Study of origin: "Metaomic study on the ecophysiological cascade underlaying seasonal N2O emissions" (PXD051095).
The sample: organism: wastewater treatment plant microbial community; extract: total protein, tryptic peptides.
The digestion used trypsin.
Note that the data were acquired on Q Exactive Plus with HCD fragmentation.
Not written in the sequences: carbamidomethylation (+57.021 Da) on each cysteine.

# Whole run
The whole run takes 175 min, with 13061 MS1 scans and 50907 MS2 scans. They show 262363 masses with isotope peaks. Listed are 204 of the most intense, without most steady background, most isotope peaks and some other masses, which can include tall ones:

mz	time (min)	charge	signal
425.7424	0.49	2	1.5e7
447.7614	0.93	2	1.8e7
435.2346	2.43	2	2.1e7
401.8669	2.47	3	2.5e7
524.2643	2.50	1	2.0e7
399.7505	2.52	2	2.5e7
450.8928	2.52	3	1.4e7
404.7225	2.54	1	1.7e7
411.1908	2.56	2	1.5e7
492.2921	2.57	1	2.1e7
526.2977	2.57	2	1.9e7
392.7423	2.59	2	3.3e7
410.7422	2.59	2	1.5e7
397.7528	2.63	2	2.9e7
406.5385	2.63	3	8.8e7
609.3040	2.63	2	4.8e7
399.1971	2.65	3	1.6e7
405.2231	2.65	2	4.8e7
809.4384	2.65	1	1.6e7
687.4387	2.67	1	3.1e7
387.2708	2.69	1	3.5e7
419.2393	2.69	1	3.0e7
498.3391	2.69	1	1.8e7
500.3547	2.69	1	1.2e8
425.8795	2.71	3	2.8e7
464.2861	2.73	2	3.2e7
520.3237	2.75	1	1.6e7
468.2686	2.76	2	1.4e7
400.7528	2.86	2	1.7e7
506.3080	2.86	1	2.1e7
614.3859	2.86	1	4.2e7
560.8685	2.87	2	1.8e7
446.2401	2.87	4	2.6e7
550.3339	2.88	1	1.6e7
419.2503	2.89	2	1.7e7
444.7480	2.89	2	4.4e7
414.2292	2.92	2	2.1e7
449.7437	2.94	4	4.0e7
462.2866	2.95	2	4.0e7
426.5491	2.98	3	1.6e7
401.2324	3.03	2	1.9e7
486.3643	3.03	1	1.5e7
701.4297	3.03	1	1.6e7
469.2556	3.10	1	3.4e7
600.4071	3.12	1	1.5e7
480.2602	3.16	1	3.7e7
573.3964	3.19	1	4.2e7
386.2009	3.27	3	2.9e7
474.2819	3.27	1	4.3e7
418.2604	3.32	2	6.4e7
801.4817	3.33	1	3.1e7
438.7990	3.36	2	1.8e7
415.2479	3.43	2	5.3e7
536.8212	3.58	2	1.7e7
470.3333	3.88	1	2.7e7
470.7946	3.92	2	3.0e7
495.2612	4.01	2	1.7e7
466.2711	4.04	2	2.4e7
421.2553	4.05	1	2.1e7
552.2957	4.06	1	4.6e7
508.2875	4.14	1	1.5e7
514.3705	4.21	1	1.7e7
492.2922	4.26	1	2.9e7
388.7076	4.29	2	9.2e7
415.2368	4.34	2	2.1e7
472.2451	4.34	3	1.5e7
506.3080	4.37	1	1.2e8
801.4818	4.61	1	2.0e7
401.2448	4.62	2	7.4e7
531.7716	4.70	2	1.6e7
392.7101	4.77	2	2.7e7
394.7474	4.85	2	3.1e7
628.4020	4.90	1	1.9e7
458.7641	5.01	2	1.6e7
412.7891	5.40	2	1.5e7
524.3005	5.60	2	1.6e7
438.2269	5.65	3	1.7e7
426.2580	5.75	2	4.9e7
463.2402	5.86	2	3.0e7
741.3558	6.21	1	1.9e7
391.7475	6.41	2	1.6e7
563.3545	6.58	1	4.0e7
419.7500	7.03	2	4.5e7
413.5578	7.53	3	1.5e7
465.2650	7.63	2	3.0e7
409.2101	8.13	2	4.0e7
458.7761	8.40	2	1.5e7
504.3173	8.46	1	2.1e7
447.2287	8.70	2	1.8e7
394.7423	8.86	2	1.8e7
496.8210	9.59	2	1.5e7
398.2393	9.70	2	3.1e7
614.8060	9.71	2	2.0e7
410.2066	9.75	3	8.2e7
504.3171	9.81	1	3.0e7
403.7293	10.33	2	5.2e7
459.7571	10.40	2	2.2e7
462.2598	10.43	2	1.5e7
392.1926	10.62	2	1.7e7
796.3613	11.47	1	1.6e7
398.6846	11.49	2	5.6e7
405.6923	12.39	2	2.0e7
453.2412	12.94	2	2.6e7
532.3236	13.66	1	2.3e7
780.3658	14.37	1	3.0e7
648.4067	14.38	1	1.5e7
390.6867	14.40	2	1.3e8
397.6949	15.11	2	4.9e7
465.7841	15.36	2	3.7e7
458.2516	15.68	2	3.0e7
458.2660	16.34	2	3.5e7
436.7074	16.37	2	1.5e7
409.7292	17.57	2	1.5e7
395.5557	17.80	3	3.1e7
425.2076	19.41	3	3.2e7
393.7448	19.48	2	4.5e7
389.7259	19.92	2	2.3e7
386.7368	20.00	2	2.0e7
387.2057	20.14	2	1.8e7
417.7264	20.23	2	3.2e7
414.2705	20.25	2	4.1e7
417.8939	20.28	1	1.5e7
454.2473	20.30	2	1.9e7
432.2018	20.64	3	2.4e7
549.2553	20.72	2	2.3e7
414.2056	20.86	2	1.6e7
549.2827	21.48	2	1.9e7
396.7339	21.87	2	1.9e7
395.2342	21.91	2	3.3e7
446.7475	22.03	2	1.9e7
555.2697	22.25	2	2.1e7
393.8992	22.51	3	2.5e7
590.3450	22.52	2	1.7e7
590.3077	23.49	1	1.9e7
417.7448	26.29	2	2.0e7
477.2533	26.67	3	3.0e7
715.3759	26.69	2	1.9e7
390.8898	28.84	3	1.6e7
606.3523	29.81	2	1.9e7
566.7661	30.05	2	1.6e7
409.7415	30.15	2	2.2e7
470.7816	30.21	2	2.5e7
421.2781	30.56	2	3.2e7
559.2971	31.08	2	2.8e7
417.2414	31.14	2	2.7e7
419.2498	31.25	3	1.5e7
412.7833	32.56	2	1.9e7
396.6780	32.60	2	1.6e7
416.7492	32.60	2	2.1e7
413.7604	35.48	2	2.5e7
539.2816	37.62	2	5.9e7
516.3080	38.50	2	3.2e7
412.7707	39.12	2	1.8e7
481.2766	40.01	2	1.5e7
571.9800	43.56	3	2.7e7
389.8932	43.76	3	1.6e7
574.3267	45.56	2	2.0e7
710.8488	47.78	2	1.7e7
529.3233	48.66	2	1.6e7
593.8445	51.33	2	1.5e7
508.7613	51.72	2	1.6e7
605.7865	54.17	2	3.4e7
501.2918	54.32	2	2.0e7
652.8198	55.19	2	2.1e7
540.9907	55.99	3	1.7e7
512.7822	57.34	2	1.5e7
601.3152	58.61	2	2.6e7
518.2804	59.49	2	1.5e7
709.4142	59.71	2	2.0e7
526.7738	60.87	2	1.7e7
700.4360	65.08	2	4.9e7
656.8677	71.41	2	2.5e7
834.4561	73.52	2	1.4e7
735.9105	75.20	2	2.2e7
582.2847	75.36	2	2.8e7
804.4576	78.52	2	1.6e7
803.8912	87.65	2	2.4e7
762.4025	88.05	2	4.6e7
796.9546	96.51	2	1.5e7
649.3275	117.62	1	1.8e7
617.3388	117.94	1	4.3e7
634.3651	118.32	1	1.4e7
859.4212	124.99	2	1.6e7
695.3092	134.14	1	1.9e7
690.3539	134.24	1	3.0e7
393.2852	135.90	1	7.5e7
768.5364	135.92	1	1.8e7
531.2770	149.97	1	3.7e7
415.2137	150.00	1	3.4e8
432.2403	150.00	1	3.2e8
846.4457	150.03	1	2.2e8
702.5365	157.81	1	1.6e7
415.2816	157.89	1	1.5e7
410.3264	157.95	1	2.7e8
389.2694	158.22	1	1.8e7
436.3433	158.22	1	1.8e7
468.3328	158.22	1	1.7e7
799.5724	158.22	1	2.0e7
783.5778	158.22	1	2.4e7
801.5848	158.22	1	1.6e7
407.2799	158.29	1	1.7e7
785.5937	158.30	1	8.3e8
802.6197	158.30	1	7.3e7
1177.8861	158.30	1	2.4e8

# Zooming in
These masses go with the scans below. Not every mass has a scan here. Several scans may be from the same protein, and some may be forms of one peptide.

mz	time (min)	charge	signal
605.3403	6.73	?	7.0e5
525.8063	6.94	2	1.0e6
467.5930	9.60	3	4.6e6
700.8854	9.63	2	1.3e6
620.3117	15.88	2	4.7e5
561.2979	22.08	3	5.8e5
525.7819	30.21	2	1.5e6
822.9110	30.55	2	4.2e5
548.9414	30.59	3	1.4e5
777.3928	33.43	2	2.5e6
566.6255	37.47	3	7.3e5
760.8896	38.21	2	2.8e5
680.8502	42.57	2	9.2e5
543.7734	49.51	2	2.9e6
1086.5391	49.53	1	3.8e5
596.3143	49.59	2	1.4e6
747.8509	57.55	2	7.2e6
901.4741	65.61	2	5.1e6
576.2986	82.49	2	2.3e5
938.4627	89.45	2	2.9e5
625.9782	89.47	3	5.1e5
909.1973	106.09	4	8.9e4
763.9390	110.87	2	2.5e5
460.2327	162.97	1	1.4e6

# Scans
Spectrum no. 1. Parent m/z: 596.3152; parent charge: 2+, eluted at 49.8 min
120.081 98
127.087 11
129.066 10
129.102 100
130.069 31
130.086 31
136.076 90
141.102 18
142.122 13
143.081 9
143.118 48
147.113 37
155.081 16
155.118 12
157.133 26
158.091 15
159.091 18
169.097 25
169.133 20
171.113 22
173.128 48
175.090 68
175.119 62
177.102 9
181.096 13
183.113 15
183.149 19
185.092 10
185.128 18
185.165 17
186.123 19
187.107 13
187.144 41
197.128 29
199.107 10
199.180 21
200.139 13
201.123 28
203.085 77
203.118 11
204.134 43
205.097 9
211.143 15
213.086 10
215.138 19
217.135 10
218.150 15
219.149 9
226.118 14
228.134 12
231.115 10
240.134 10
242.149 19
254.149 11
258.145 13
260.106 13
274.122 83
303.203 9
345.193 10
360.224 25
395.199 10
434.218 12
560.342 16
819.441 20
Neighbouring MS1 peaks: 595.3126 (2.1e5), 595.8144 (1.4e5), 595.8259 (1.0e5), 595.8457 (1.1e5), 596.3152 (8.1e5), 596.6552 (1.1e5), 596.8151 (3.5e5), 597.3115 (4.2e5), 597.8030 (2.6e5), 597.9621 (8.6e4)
What each peak is: {"147.11": "y1", "204.13": "y2", "303.20": "y3", "360.22": "y4", "560.34": "y6", "819.44": "y8", "203.09": "b2", "274.12": "b3", "129.10": "y1-18", "130.09": "y1-17", "186.12": "y2-18", "187.11": "y2-17", "175.09": "a2", "240.13": "int. SLG-18", "242.15": "int. AAV", "258.15": "int. SLG"}
Peptide: MAAVMQSLGVGK
Certainty: very strong
Source protein: Propionate--CoA ligase (ACCUM_1856, A0A5S4ES13, Candidatus Accumulibacter)

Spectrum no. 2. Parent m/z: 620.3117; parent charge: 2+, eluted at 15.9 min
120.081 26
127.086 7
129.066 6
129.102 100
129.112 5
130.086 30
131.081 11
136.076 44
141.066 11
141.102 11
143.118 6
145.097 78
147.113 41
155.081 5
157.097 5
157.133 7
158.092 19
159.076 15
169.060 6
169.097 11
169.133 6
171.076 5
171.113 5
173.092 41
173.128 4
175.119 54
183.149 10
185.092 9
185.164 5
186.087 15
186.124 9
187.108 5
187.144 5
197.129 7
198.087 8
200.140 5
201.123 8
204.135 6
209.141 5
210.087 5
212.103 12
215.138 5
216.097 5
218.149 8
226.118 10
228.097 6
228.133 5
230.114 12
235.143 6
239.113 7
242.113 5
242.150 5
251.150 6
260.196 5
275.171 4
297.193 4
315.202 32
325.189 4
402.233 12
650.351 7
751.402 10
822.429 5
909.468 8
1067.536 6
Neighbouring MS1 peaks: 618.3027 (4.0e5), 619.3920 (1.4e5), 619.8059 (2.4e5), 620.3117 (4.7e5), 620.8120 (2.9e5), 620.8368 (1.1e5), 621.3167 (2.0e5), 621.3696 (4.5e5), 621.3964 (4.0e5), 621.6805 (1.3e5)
What each peak is: {"147.11": "y1", "218.15": "y2", "315.20": "y3", "402.23": "y4", "650.35": "y6", "751.40": "y7", "822.43": "y8", "909.47": "y9", "1067.54": "y11", "173.09": "b2", "230.11": "b3", "129.10": "y1-18", "130.09": "y1-17", "200.14": "y2-18", "201.12": "y2-17", "297.19": "y3-18", "155.08": "b2-18", "212.10": "b3-18", "145.10": "a2", "129.07": "int. AG", "131.08": "int. GT-28", "141.07": "int. GT-18", "141.10": "int. PA-28", "157.10": "int. SP-28", "159.08": "int. GT", "169.10": "int. PA", "185.09": "int. SP", "120.08": "imm F"}
Peptide: TAGTSATTFSPAK
Certainty: very strong
Source protein: SLH domain-containing protein (BN381_720001, R4Z7G1, Candidatus Neomicrothrix)

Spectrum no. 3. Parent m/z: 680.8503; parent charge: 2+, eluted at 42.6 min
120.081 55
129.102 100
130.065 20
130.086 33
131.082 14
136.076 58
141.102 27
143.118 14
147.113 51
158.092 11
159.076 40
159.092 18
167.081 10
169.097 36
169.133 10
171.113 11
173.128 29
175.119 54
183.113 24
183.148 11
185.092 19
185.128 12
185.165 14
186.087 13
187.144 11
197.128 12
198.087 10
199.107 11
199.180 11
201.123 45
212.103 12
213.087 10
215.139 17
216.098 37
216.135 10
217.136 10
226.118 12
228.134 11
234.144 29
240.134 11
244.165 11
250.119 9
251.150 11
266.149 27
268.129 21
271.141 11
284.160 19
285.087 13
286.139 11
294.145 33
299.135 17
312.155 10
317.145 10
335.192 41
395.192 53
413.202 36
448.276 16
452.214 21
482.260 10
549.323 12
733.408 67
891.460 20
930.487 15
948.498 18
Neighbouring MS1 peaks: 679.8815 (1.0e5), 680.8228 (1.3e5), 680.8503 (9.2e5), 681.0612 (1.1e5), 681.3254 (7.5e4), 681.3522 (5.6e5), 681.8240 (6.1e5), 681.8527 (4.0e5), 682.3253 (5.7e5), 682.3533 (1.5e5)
What each peak is: {"147.11": "y1", "234.14": "y2", "335.19": "y3", "448.28": "y4", "549.32": "y5", "733.41": "y7", "948.50": "y10", "213.09": "b2", "312.16": "b3", "413.20": "b4", "129.10": "y1-18", "130.09": "y1-17", "216.14": "y2-18", "930.49": "y10-18", "294.15": "b3-18", "395.19": "b4-18", "452.21": "b5-18", "185.09": "a2", "284.16": "a3", "198.09": "int. TGG-18", "216.10": "int. TGG", "268.13": "int. TPS-18", "286.14": "int. TPS", "317.15": "int. TGGT"}
Peptide: [Gln->pyro-Glu]-QTVTGGTPSTLTSK
Certainty: very strong
Source protein: SLH domain-containing protein (BN381_720001, R4Z7G1, Candidatus Neomicrothrix)

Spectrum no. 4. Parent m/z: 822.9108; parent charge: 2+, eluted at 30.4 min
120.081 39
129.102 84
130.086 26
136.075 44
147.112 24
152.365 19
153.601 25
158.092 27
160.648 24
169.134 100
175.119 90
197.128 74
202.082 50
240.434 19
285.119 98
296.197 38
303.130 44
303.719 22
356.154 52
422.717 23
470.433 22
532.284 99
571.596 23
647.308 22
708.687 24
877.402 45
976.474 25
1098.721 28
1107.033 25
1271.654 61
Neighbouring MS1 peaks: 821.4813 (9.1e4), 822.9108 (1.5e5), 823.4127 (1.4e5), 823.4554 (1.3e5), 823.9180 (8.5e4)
What each peak is: {"175.12": "y1", "532.28": "y5", "647.31": "y6", "877.40": "y8", "976.47": "y9", "1271.65": "y12", "202.08": "b2", "303.13": "b3", "158.09": "y1-17", "285.12": "b3-18", "356.15": "b4-18", "169.13": "int. PV-28", "197.13": "int. PV", "296.20": "int. PVV"}
Peptide: SNTAPVVVTEN[Deamidated]GAQTR
Certainty: very strong
Source protein: SLH domain-containing protein (BN381_720001, R4Z7G1, Candidatus Neomicrothrix)

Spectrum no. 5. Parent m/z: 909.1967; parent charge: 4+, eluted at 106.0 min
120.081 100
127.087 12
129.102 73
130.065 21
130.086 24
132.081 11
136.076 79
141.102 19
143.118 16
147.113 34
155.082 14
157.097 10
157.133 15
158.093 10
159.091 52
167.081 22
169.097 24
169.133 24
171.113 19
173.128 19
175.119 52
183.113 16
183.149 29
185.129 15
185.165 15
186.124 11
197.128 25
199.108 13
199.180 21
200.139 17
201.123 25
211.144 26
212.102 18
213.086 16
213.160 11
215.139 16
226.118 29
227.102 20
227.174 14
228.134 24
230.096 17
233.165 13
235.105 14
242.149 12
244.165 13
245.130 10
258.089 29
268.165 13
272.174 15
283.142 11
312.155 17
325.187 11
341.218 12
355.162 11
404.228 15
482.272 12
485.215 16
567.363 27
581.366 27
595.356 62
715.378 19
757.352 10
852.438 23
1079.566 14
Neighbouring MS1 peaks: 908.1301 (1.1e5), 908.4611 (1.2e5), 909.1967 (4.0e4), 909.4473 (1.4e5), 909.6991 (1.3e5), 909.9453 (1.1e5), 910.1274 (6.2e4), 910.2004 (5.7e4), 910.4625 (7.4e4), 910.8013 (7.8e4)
What each peak is: {"147.11": "y1", "404.23": "y3", "715.38": "y6", "482.27": "b4", "595.36": "b5", "852.44": "b7", "1079.57": "b9", "129.10": "y1-18", "130.09": "y1-17", "200.14": "y2-18", "201.12": "y2-17", "567.36": "a5", "312.16": "int. PVD", "325.19": "int. INP", "485.22": "int. PCIN", "120.08": "imm F", "136.08": "imm Y", "159.09": "imm W"}
Peptide: REPVIPCINPPAAGFTDVKDTDYFNTPVDWAK
Certainty: weak
Source protein: SLH domain-containing protein (BN381_720001, R4Z7G1, Candidatus Neomicrothrix), if the peptide is right

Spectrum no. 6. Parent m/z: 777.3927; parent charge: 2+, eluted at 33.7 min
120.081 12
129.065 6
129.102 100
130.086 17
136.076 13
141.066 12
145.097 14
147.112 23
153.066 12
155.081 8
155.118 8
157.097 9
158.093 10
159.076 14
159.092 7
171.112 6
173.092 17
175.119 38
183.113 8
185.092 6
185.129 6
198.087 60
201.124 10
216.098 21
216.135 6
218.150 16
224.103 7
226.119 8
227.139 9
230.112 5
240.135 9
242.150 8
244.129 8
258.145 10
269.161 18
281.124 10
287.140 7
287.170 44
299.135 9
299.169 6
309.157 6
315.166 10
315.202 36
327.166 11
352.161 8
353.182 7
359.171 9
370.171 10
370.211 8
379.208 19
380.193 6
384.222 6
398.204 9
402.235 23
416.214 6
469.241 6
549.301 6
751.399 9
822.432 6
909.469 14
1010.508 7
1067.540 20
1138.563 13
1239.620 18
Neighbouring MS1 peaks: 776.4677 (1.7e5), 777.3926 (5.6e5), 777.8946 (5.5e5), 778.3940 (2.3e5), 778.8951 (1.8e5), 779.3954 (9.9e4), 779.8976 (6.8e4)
Relative to scan 2, the neutral mass is about 314.16 Da heavier. The peaks in common include that scan's y1, y2, y3, y4, y7, y8, y9 and y11.
What each peak is: {"147.11": "y1", "218.15": "y2", "315.20": "y3", "402.24": "y4", "549.30": "y5", "751.40": "y7", "822.43": "y8", "909.47": "y9", "1010.51": "y10", "1067.54": "y11", "1138.56": "y12", "1239.62": "y13", "159.08": "b2", "216.10": "b3", "315.17": "b4", "416.21": "b5", "129.10": "y1-18", "130.09": "y1-17", "201.12": "y2-17", "384.22": "y4-18", "141.07": "b2-18", "198.09": "b3-18", "398.20": "b5-18", "469.24": "b6-18", "287.17": "a4", "129.07": "int. AG", "145.10": "int. TA-28", "155.08": "int. TA-18", "157.10": "int. GV", "173.09": "int. TA", "185.09": "int. SP", "226.12": "int. SGV-18", "230.11": "int. TAG", "240.14": "int. GVT-18", "244.13": "int. SGV", "258.15": "int. GVT", "120.08": "imm F"}
Peptide: ASGVTAGTSATTFSPAK
Certainty: very strong
Source protein: SLH domain-containing protein (BN381_720001, R4Z7G1, Candidatus Neomicrothrix)

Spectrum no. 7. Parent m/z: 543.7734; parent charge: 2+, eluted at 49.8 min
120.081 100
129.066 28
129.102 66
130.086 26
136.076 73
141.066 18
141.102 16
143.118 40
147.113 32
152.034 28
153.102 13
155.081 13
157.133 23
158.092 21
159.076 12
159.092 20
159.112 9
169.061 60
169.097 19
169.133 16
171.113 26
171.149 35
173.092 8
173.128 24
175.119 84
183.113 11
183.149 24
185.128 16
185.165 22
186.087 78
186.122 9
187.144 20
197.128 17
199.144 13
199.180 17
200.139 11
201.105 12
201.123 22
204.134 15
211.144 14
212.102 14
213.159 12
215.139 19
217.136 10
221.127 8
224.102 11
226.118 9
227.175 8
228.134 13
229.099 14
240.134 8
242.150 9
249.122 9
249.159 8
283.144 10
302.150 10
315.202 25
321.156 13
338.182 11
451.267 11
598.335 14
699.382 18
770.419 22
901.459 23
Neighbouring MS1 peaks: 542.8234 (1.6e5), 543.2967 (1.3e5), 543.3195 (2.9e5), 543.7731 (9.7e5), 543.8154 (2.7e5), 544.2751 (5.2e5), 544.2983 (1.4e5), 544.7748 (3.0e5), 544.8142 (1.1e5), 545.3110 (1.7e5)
What each peak is: {"175.12": "y1", "338.18": "y2", "451.27": "y3", "598.34": "y4", "699.38": "y5", "770.42": "y6", "901.46": "y7", "186.09": "b2", "321.16": "y2-17", "169.06": "b2-17", "158.09": "a2", "120.08": "imm F", "136.08": "imm Y"}
Peptide: GQMATFLYR
Certainty: very strong
Source protein: SLH domain-containing protein (BN381_720001, R4Z7G1, Candidatus Neomicrothrix)

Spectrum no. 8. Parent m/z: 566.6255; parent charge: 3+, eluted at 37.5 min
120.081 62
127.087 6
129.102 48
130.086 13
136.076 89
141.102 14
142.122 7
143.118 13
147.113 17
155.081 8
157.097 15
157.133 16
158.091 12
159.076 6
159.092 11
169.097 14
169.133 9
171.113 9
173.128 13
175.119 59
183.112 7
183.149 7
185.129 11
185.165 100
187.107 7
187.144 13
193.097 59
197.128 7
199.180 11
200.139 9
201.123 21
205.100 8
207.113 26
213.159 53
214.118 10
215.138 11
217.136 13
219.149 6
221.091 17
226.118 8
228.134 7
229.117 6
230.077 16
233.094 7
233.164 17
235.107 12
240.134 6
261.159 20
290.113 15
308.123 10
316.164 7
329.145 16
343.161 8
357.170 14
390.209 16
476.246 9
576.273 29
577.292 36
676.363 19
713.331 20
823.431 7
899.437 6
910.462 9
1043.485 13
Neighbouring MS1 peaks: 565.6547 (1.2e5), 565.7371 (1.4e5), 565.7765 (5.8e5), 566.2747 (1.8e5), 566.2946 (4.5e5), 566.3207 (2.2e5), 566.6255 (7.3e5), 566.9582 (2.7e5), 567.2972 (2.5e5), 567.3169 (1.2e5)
What each peak is: {"175.12": "y1", "390.21": "y4", "576.27": "y6", "713.33": "y7", "357.17": "y7^2", "899.44": "y9", "1043.49": "y11", "213.16": "b2", "158.09": "y1-17", "316.16": "y3-17", "185.17": "a2", "329.15": "int. VND", "343.16": "int. NDL"}
Peptide: VLVNDLGSSVHGEGTGR with an M+1 precursor
Certainty: strong
Source protein: Putative Short-chain dehydrogenase/reductase SDR (BN381_310013, R4Z5R0, Candidatus Neomicrothrix)

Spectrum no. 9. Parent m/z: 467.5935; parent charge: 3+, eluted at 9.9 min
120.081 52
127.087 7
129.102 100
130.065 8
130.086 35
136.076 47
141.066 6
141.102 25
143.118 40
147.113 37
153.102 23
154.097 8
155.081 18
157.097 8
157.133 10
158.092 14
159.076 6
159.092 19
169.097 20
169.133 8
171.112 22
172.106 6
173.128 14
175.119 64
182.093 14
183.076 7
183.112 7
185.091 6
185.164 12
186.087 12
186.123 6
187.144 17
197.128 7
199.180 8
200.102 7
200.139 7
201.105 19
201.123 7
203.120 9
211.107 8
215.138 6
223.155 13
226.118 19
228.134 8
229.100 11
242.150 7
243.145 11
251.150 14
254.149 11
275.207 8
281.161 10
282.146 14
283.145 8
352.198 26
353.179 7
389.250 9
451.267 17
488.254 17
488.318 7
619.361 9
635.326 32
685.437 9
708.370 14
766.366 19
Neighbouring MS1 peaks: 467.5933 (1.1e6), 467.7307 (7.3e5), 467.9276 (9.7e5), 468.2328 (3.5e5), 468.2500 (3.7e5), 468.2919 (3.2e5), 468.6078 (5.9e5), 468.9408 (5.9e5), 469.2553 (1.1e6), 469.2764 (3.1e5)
What each peak is: {"147.11": "y1", "275.21": "y2", "389.25": "y3", "488.32": "y4", "619.36": "y5", "200.10": "b2", "129.10": "y1-18", "130.09": "y1-17", "182.09": "b2-18", "183.08": "b2-17", "281.16": "b3-18", "282.15": "b3-17", "352.20": "b4-18", "353.18": "b4-17", "451.27": "b5-18", "172.11": "a2", "242.15": "int. AVA"}
Peptide: QAVAVANQMVNKK
Certainty: very strong
Source protein: a variant or close relative of Branched chain amino acid ABC transporter substrate-binding protein (CRU78_09235, A0A6A7RT80, Candidatus Accumulibacter)

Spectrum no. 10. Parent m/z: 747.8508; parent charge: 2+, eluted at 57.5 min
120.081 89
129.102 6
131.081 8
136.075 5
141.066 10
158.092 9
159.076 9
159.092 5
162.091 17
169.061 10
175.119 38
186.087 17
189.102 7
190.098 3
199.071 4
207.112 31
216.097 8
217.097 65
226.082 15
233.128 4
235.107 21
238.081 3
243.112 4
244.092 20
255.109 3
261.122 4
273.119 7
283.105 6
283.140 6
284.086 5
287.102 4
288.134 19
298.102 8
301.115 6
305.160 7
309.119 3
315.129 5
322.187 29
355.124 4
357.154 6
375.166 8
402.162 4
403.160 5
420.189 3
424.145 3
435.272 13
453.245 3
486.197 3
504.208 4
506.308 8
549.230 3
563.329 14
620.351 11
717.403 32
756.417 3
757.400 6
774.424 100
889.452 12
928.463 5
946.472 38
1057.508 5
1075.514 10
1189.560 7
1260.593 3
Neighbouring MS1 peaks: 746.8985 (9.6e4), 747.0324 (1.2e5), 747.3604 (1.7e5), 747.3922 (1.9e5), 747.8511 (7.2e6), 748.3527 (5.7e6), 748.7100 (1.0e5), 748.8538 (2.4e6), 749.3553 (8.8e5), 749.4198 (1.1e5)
What each peak is: {"175.12": "y1", "322.19": "y2", "435.27": "y3", "506.31": "y4", "563.33": "y5", "620.35": "y6", "717.40": "y7", "774.42": "y8", "889.45": "y9", "946.47": "y10", "1075.51": "y11", "1189.56": "y12", "1260.59": "y13", "235.11": "b2", "420.19": "b4", "549.23": "b5", "158.09": "y1-17", "305.16": "y2-17", "757.40": "y8-17", "928.46": "y10-18", "1057.51": "y11-18", "217.10": "b2-18", "288.13": "b3-18", "403.16": "b4-17", "207.11": "a2", "131.08": "int. SA-28", "141.07": "int. SA-18", "159.08": "int. SA", "186.09": "int. AN", "216.10": "int. NE-28", "226.08": "int. NE-18", "244.09": "int. NE", "255.11": "int. SAN-18", "273.12": "int. SAN", "283.11": "int. NEG-18", "283.14": "int. PGGA", "301.12": "int. NEG", "315.13": "int. ANE", "402.16": "int. SANE", "120.08": "imm F"}
Peptide: FSANEGDGPGGAIFR
Certainty: very strong
Source protein: SLH domain-containing protein (BN381_720001, R4Z7G1, Candidatus Neomicrothrix)

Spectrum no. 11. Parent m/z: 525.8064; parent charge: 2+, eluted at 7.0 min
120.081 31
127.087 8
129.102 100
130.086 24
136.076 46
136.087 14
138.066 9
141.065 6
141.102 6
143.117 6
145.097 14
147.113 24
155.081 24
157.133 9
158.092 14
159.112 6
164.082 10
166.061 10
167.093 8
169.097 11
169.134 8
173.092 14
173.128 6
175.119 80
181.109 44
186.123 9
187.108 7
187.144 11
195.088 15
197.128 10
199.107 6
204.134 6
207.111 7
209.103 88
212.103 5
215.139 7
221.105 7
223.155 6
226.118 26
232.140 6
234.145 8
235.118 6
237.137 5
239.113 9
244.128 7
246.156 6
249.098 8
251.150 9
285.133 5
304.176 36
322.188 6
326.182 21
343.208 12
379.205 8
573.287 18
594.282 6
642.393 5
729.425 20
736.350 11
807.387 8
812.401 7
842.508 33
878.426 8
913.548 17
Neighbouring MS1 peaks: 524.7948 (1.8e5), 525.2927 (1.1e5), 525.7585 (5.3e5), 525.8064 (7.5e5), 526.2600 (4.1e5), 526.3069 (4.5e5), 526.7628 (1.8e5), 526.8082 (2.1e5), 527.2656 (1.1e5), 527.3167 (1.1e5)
What each peak is: {"175.12": "y1", "246.16": "y2", "343.21": "y3", "642.39": "y6", "729.43": "y7", "842.51": "y8", "913.55": "y9", "209.10": "b2", "322.19": "b3", "158.09": "y1-17", "326.18": "y3-17", "304.18": "b3-18", "181.11": "a2"}
Peptide: HAISTVVPAR
Certainty: very strong
Source protein: RNA-binding protein Hfq (hfq, A0A0F7KAQ9, Nitrosomonas communis)

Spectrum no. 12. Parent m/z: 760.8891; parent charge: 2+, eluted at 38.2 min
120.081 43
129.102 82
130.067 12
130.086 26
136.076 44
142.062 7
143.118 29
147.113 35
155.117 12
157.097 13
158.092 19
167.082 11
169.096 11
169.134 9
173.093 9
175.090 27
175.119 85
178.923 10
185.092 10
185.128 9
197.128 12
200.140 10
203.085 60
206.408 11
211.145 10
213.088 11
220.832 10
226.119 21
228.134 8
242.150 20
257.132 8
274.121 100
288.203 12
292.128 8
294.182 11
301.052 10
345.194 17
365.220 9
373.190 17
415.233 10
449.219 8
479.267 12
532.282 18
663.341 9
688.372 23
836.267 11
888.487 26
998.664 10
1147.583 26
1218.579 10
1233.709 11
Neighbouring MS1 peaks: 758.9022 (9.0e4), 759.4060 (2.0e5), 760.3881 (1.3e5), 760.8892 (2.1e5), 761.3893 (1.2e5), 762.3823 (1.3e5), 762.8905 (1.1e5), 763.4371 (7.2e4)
What each peak is: {"175.12": "y1", "532.28": "y5", "688.37": "y7", "888.49": "y9", "1147.58": "y11", "203.09": "b2", "274.12": "b3", "373.19": "b4", "158.09": "y1-17", "175.09": "a2", "345.19": "a4", "242.15": "int. AAV"}
Peptide: MAAVMQSLGVGKGDR with an M+1 precursor
Certainty: very strong
Source protein: Propionate--CoA ligase (ACCUM_1856, A0A5S4ES13, Candidatus Accumulibacter)

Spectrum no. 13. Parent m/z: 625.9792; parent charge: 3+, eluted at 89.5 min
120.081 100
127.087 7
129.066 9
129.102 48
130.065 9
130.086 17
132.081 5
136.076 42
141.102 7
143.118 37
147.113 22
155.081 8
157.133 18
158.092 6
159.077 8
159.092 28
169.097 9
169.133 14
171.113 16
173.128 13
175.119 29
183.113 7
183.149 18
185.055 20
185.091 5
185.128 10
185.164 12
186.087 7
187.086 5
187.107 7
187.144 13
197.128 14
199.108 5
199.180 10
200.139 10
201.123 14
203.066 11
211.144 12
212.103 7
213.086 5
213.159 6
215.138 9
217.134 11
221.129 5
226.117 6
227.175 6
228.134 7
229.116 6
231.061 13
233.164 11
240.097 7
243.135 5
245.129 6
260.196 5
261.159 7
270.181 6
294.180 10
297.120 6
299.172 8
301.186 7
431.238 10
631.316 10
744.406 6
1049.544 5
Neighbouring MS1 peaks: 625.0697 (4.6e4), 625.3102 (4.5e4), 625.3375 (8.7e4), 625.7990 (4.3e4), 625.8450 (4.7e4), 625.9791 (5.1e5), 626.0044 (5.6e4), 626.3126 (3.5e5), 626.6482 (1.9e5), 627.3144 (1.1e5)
What each peak is: {"147.11": "y1", "294.18": "y2", "431.24": "y3", "631.32": "y5", "744.41": "y6", "1049.54": "y9", "231.06": "b2", "129.10": "y1-18", "130.09": "y1-17", "203.07": "a2", "228.13": "int. VAG", "270.18": "int. GLV", "299.17": "int. QGL", "120.08": "imm F"}
Peptide: DDQQGLVAGTFLAEHFK
Certainty: strong
Source protein: Branched chain amino acid ABC transporter substrate-binding protein (CRU78_09235, A0A6A7RT80, Candidatus Accumulibacter)

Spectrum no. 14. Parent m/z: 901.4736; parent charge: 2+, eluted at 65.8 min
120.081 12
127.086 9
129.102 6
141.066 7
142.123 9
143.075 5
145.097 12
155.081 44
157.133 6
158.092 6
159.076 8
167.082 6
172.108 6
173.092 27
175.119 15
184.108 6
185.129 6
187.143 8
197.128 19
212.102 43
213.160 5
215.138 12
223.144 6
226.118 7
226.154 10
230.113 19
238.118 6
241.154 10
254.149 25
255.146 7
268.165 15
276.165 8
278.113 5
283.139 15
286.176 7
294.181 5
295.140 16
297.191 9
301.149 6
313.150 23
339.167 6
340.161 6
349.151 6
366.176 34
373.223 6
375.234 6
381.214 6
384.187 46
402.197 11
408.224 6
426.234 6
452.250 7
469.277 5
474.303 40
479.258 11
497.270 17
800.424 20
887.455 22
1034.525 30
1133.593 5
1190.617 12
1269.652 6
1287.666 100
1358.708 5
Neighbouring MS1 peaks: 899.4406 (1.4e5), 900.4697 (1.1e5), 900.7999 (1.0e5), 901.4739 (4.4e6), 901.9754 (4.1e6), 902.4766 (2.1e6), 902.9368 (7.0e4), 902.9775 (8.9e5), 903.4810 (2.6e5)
What each peak is: {"175.12": "y1", "276.17": "y2", "375.23": "y3", "474.30": "y4", "800.42": "y7", "887.46": "y8", "1034.53": "y9", "1133.59": "y10", "1190.62": "y11", "1287.67": "y12", "1358.71": "y13", "215.14": "b2", "286.18": "b3", "158.09": "y1-17", "1269.65": "y12-18", "197.13": "b2-18", "268.17": "b3-18", "426.23": "b5-18", "497.27": "b6-18", "187.14": "a2", "127.09": "int. PG-28", "141.07": "int. GT-18", "145.10": "int. TA-28", "155.08": "int. PG", "159.08": "int. GT", "173.09": "int. TA", "184.11": "int. PN-28", "212.10": "int. PN", "226.12": "int. APG", "230.11": "int. TAG", "254.15": "int. PGV", "301.15": "int. AGTA", "120.08": "imm F"}
Peptide: ITAGTAPGVFSPNDVVTR
Certainty: very strong
Source protein: SLH domain-containing protein (BN381_720001, R4Z7G1, Candidatus Neomicrothrix)

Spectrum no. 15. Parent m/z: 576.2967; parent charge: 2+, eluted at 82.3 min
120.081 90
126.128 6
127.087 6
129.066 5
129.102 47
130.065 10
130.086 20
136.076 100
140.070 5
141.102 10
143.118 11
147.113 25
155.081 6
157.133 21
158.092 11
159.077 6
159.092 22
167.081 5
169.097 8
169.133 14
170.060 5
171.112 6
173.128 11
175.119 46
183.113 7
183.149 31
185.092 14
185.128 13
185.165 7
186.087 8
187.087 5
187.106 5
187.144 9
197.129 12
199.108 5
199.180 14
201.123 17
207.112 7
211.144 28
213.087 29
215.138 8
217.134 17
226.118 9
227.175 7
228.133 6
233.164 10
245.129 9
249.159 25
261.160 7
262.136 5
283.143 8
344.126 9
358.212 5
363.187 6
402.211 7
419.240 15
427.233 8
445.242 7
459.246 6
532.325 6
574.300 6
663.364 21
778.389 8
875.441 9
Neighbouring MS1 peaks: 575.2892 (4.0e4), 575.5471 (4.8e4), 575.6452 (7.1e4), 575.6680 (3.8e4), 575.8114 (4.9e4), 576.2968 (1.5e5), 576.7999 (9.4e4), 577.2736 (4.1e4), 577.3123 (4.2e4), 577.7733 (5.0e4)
What each peak is: {"175.12": "y1", "419.24": "y3", "532.33": "y4", "663.36": "y5", "778.39": "y6", "875.44": "y7", "158.09": "y1-17", "402.21": "y3-17", "249.16": "a2", "344.13": "int. PDM", "358.21": "int. LPF", "120.08": "imm F", "136.08": "imm Y"}
Peptide: LYPDMLPFR
Certainty: strong
Source protein: DUF1993 domain-containing protein (ACCUM_1663, A0A5S4ESN6, Candidatus Accumulibacter)

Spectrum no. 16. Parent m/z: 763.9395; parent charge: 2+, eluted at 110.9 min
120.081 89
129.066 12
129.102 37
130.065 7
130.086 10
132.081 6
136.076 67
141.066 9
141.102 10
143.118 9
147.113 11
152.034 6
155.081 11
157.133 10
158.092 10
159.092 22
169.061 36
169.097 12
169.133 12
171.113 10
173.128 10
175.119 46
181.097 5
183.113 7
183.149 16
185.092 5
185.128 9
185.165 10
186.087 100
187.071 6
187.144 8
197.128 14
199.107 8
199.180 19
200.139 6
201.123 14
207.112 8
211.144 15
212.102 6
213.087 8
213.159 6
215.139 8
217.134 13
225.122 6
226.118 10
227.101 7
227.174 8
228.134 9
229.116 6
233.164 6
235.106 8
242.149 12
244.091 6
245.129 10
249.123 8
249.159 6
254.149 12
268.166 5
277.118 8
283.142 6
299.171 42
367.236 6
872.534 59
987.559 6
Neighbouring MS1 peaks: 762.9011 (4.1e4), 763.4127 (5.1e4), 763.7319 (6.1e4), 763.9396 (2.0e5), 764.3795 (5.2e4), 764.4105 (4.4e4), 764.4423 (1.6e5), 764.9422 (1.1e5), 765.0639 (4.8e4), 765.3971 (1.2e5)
What each peak is: {"175.12": "y1", "872.53": "y7", "987.56": "y8", "186.09": "b2", "299.17": "b3", "169.06": "b2-17", "158.09": "a2", "120.08": "imm F"}
Peptide: GQLLQDPFLNILR
Certainty: strong
Source protein: RNA-binding protein Hfq (hfq, A0A0F7KAQ9, Nitrosomonas communis)

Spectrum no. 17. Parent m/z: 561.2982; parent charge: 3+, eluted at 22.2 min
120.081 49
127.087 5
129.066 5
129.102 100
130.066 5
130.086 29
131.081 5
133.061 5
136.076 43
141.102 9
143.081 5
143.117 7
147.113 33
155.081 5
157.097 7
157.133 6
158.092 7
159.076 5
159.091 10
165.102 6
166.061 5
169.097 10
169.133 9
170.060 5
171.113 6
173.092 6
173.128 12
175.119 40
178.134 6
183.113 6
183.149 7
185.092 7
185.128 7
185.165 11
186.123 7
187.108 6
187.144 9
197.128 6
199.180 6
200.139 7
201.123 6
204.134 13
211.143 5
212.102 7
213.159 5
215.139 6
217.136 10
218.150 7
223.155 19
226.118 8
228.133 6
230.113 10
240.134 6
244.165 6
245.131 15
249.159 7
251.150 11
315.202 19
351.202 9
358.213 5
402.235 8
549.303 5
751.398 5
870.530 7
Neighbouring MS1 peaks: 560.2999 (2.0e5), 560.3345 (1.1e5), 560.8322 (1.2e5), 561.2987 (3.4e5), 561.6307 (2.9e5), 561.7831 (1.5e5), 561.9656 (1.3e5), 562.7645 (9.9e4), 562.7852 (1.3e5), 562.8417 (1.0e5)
Relative to scan 6, this peptide measures about 128.10 Da heavier. Shared peaks include that scan's y1, y2, y3, y4, y5 and y7.
What each peak is: {"147.11": "y1", "218.15": "y2", "315.20": "y3", "402.24": "y4", "549.30": "y5", "751.40": "y7", "200.14": "b2", "129.10": "y1-18", "130.09": "y1-17", "201.12": "y2-17", "183.11": "b2-17", "212.10": "int. TAG-18", "230.11": "int. TAG", "120.08": "imm F"}
Peptide: KASGVTAGTSATTFSPAK
Certainty: strong
Source protein: SLH domain-containing protein (BN381_720001, R4Z7G1, Candidatus Neomicrothrix)

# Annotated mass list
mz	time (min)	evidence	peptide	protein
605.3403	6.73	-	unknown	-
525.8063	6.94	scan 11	HAISTVVPAR	hfq
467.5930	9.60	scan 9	QAVAVANQMVNKK	a variant or close relative of Branched chain amino acid ABC transporter substrate-binding protein (A0A6A7RT80)
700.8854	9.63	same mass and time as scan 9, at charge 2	QAVAVANQMVNKK	a variant or close relative of Branched chain amino acid ABC transporter substrate-binding protein (A0A6A7RT80)
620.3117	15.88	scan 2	TAGTSATTFSPAK	SLH domain-containing protein (R4Z7G1)
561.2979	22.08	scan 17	KASGVTAGTSATTFSPAK	SLH domain-containing protein (R4Z7G1)
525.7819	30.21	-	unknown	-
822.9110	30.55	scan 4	SNTAPVVVTEN[Deamidated]GAQTR	SLH domain-containing protein (R4Z7G1)
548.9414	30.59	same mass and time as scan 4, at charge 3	SNTAPVVVTEN[Deamidated]GAQTR	SLH domain-containing protein (R4Z7G1)
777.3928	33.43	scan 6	ASGVTAGTSATTFSPAK	SLH domain-containing protein (R4Z7G1)
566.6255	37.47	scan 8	VLVNDLGSSVHGEGTGR with an M+1 precursor	Putative Short-chain dehydrogenase/reductase SDR (R4Z5R0)
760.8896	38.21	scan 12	MAAVMQSLGVGKGDR with an M+1 precursor	Propionate--CoA ligase (A0A5S4ES13)
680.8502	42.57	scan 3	[Gln->pyro-Glu]-QTVTGGTPSTLTSK	SLH domain-containing protein (R4Z7G1)
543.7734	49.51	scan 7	GQMATFLYR	SLH domain-containing protein (R4Z7G1)
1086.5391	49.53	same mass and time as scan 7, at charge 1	GQMATFLYR	SLH domain-containing protein (R4Z7G1)
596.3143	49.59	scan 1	MAAVMQSLGVGK	Propionate--CoA ligase (A0A5S4ES13)
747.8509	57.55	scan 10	FSANEGDGPGGAIFR	SLH domain-containing protein (R4Z7G1)
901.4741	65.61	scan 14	ITAGTAPGVFSPNDVVTR	SLH domain-containing protein (R4Z7G1)
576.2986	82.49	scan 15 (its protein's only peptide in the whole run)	LYPDMLPFR	DUF1993 domain-containing protein (A0A5S4ESN6) (rests on one peptide)
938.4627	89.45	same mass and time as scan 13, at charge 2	DDQQGLVAGTFLAEHFK	Branched chain amino acid ABC transporter substrate-binding protein (A0A6A7RT80)
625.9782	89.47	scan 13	DDQQGLVAGTFLAEHFK	Branched chain amino acid ABC transporter substrate-binding protein (A0A6A7RT80)
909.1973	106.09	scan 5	REPVIPCINPPAAGFTDVKDTDYFNTPVDWAK (uncertain)	SLH domain-containing protein (R4Z7G1), if the peptide is right
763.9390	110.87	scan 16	GQLLQDPFLNILR	hfq
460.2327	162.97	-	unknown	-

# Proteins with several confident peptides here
- Scans 1 and 12: 2 peptides of Propionate--CoA ligase (ACCUM_1856, A0A5S4ES13, Candidatus Accumulibacter). These scans cover residues 97-111 of its 632 residues.
- Scans 2, 3, 4, 6, 7, 10, 14 and 17: 8 peptides of SLH domain-containing protein (BN381_720001, R4Z7G1, Candidatus Neomicrothrix). These scans cover residues 126-154, 169-184, 275-292, 338-355 and 416-424 of its 430 residues. Scan 5 may belong here too.
- Scans 9 and 13: 2 peptides of Branched chain amino acid ABC transporter substrate-binding protein (CRU78_09235, A0A6A7RT80, Candidatus Accumulibacter) or of its close relatives.
- Scans 11 and 16: 2 peptides of RNA-binding protein Hfq (hfq, A0A0F7KAQ9, Nitrosomonas communis). These scans cover residues 5-17 and 58-67 of its 81 residues.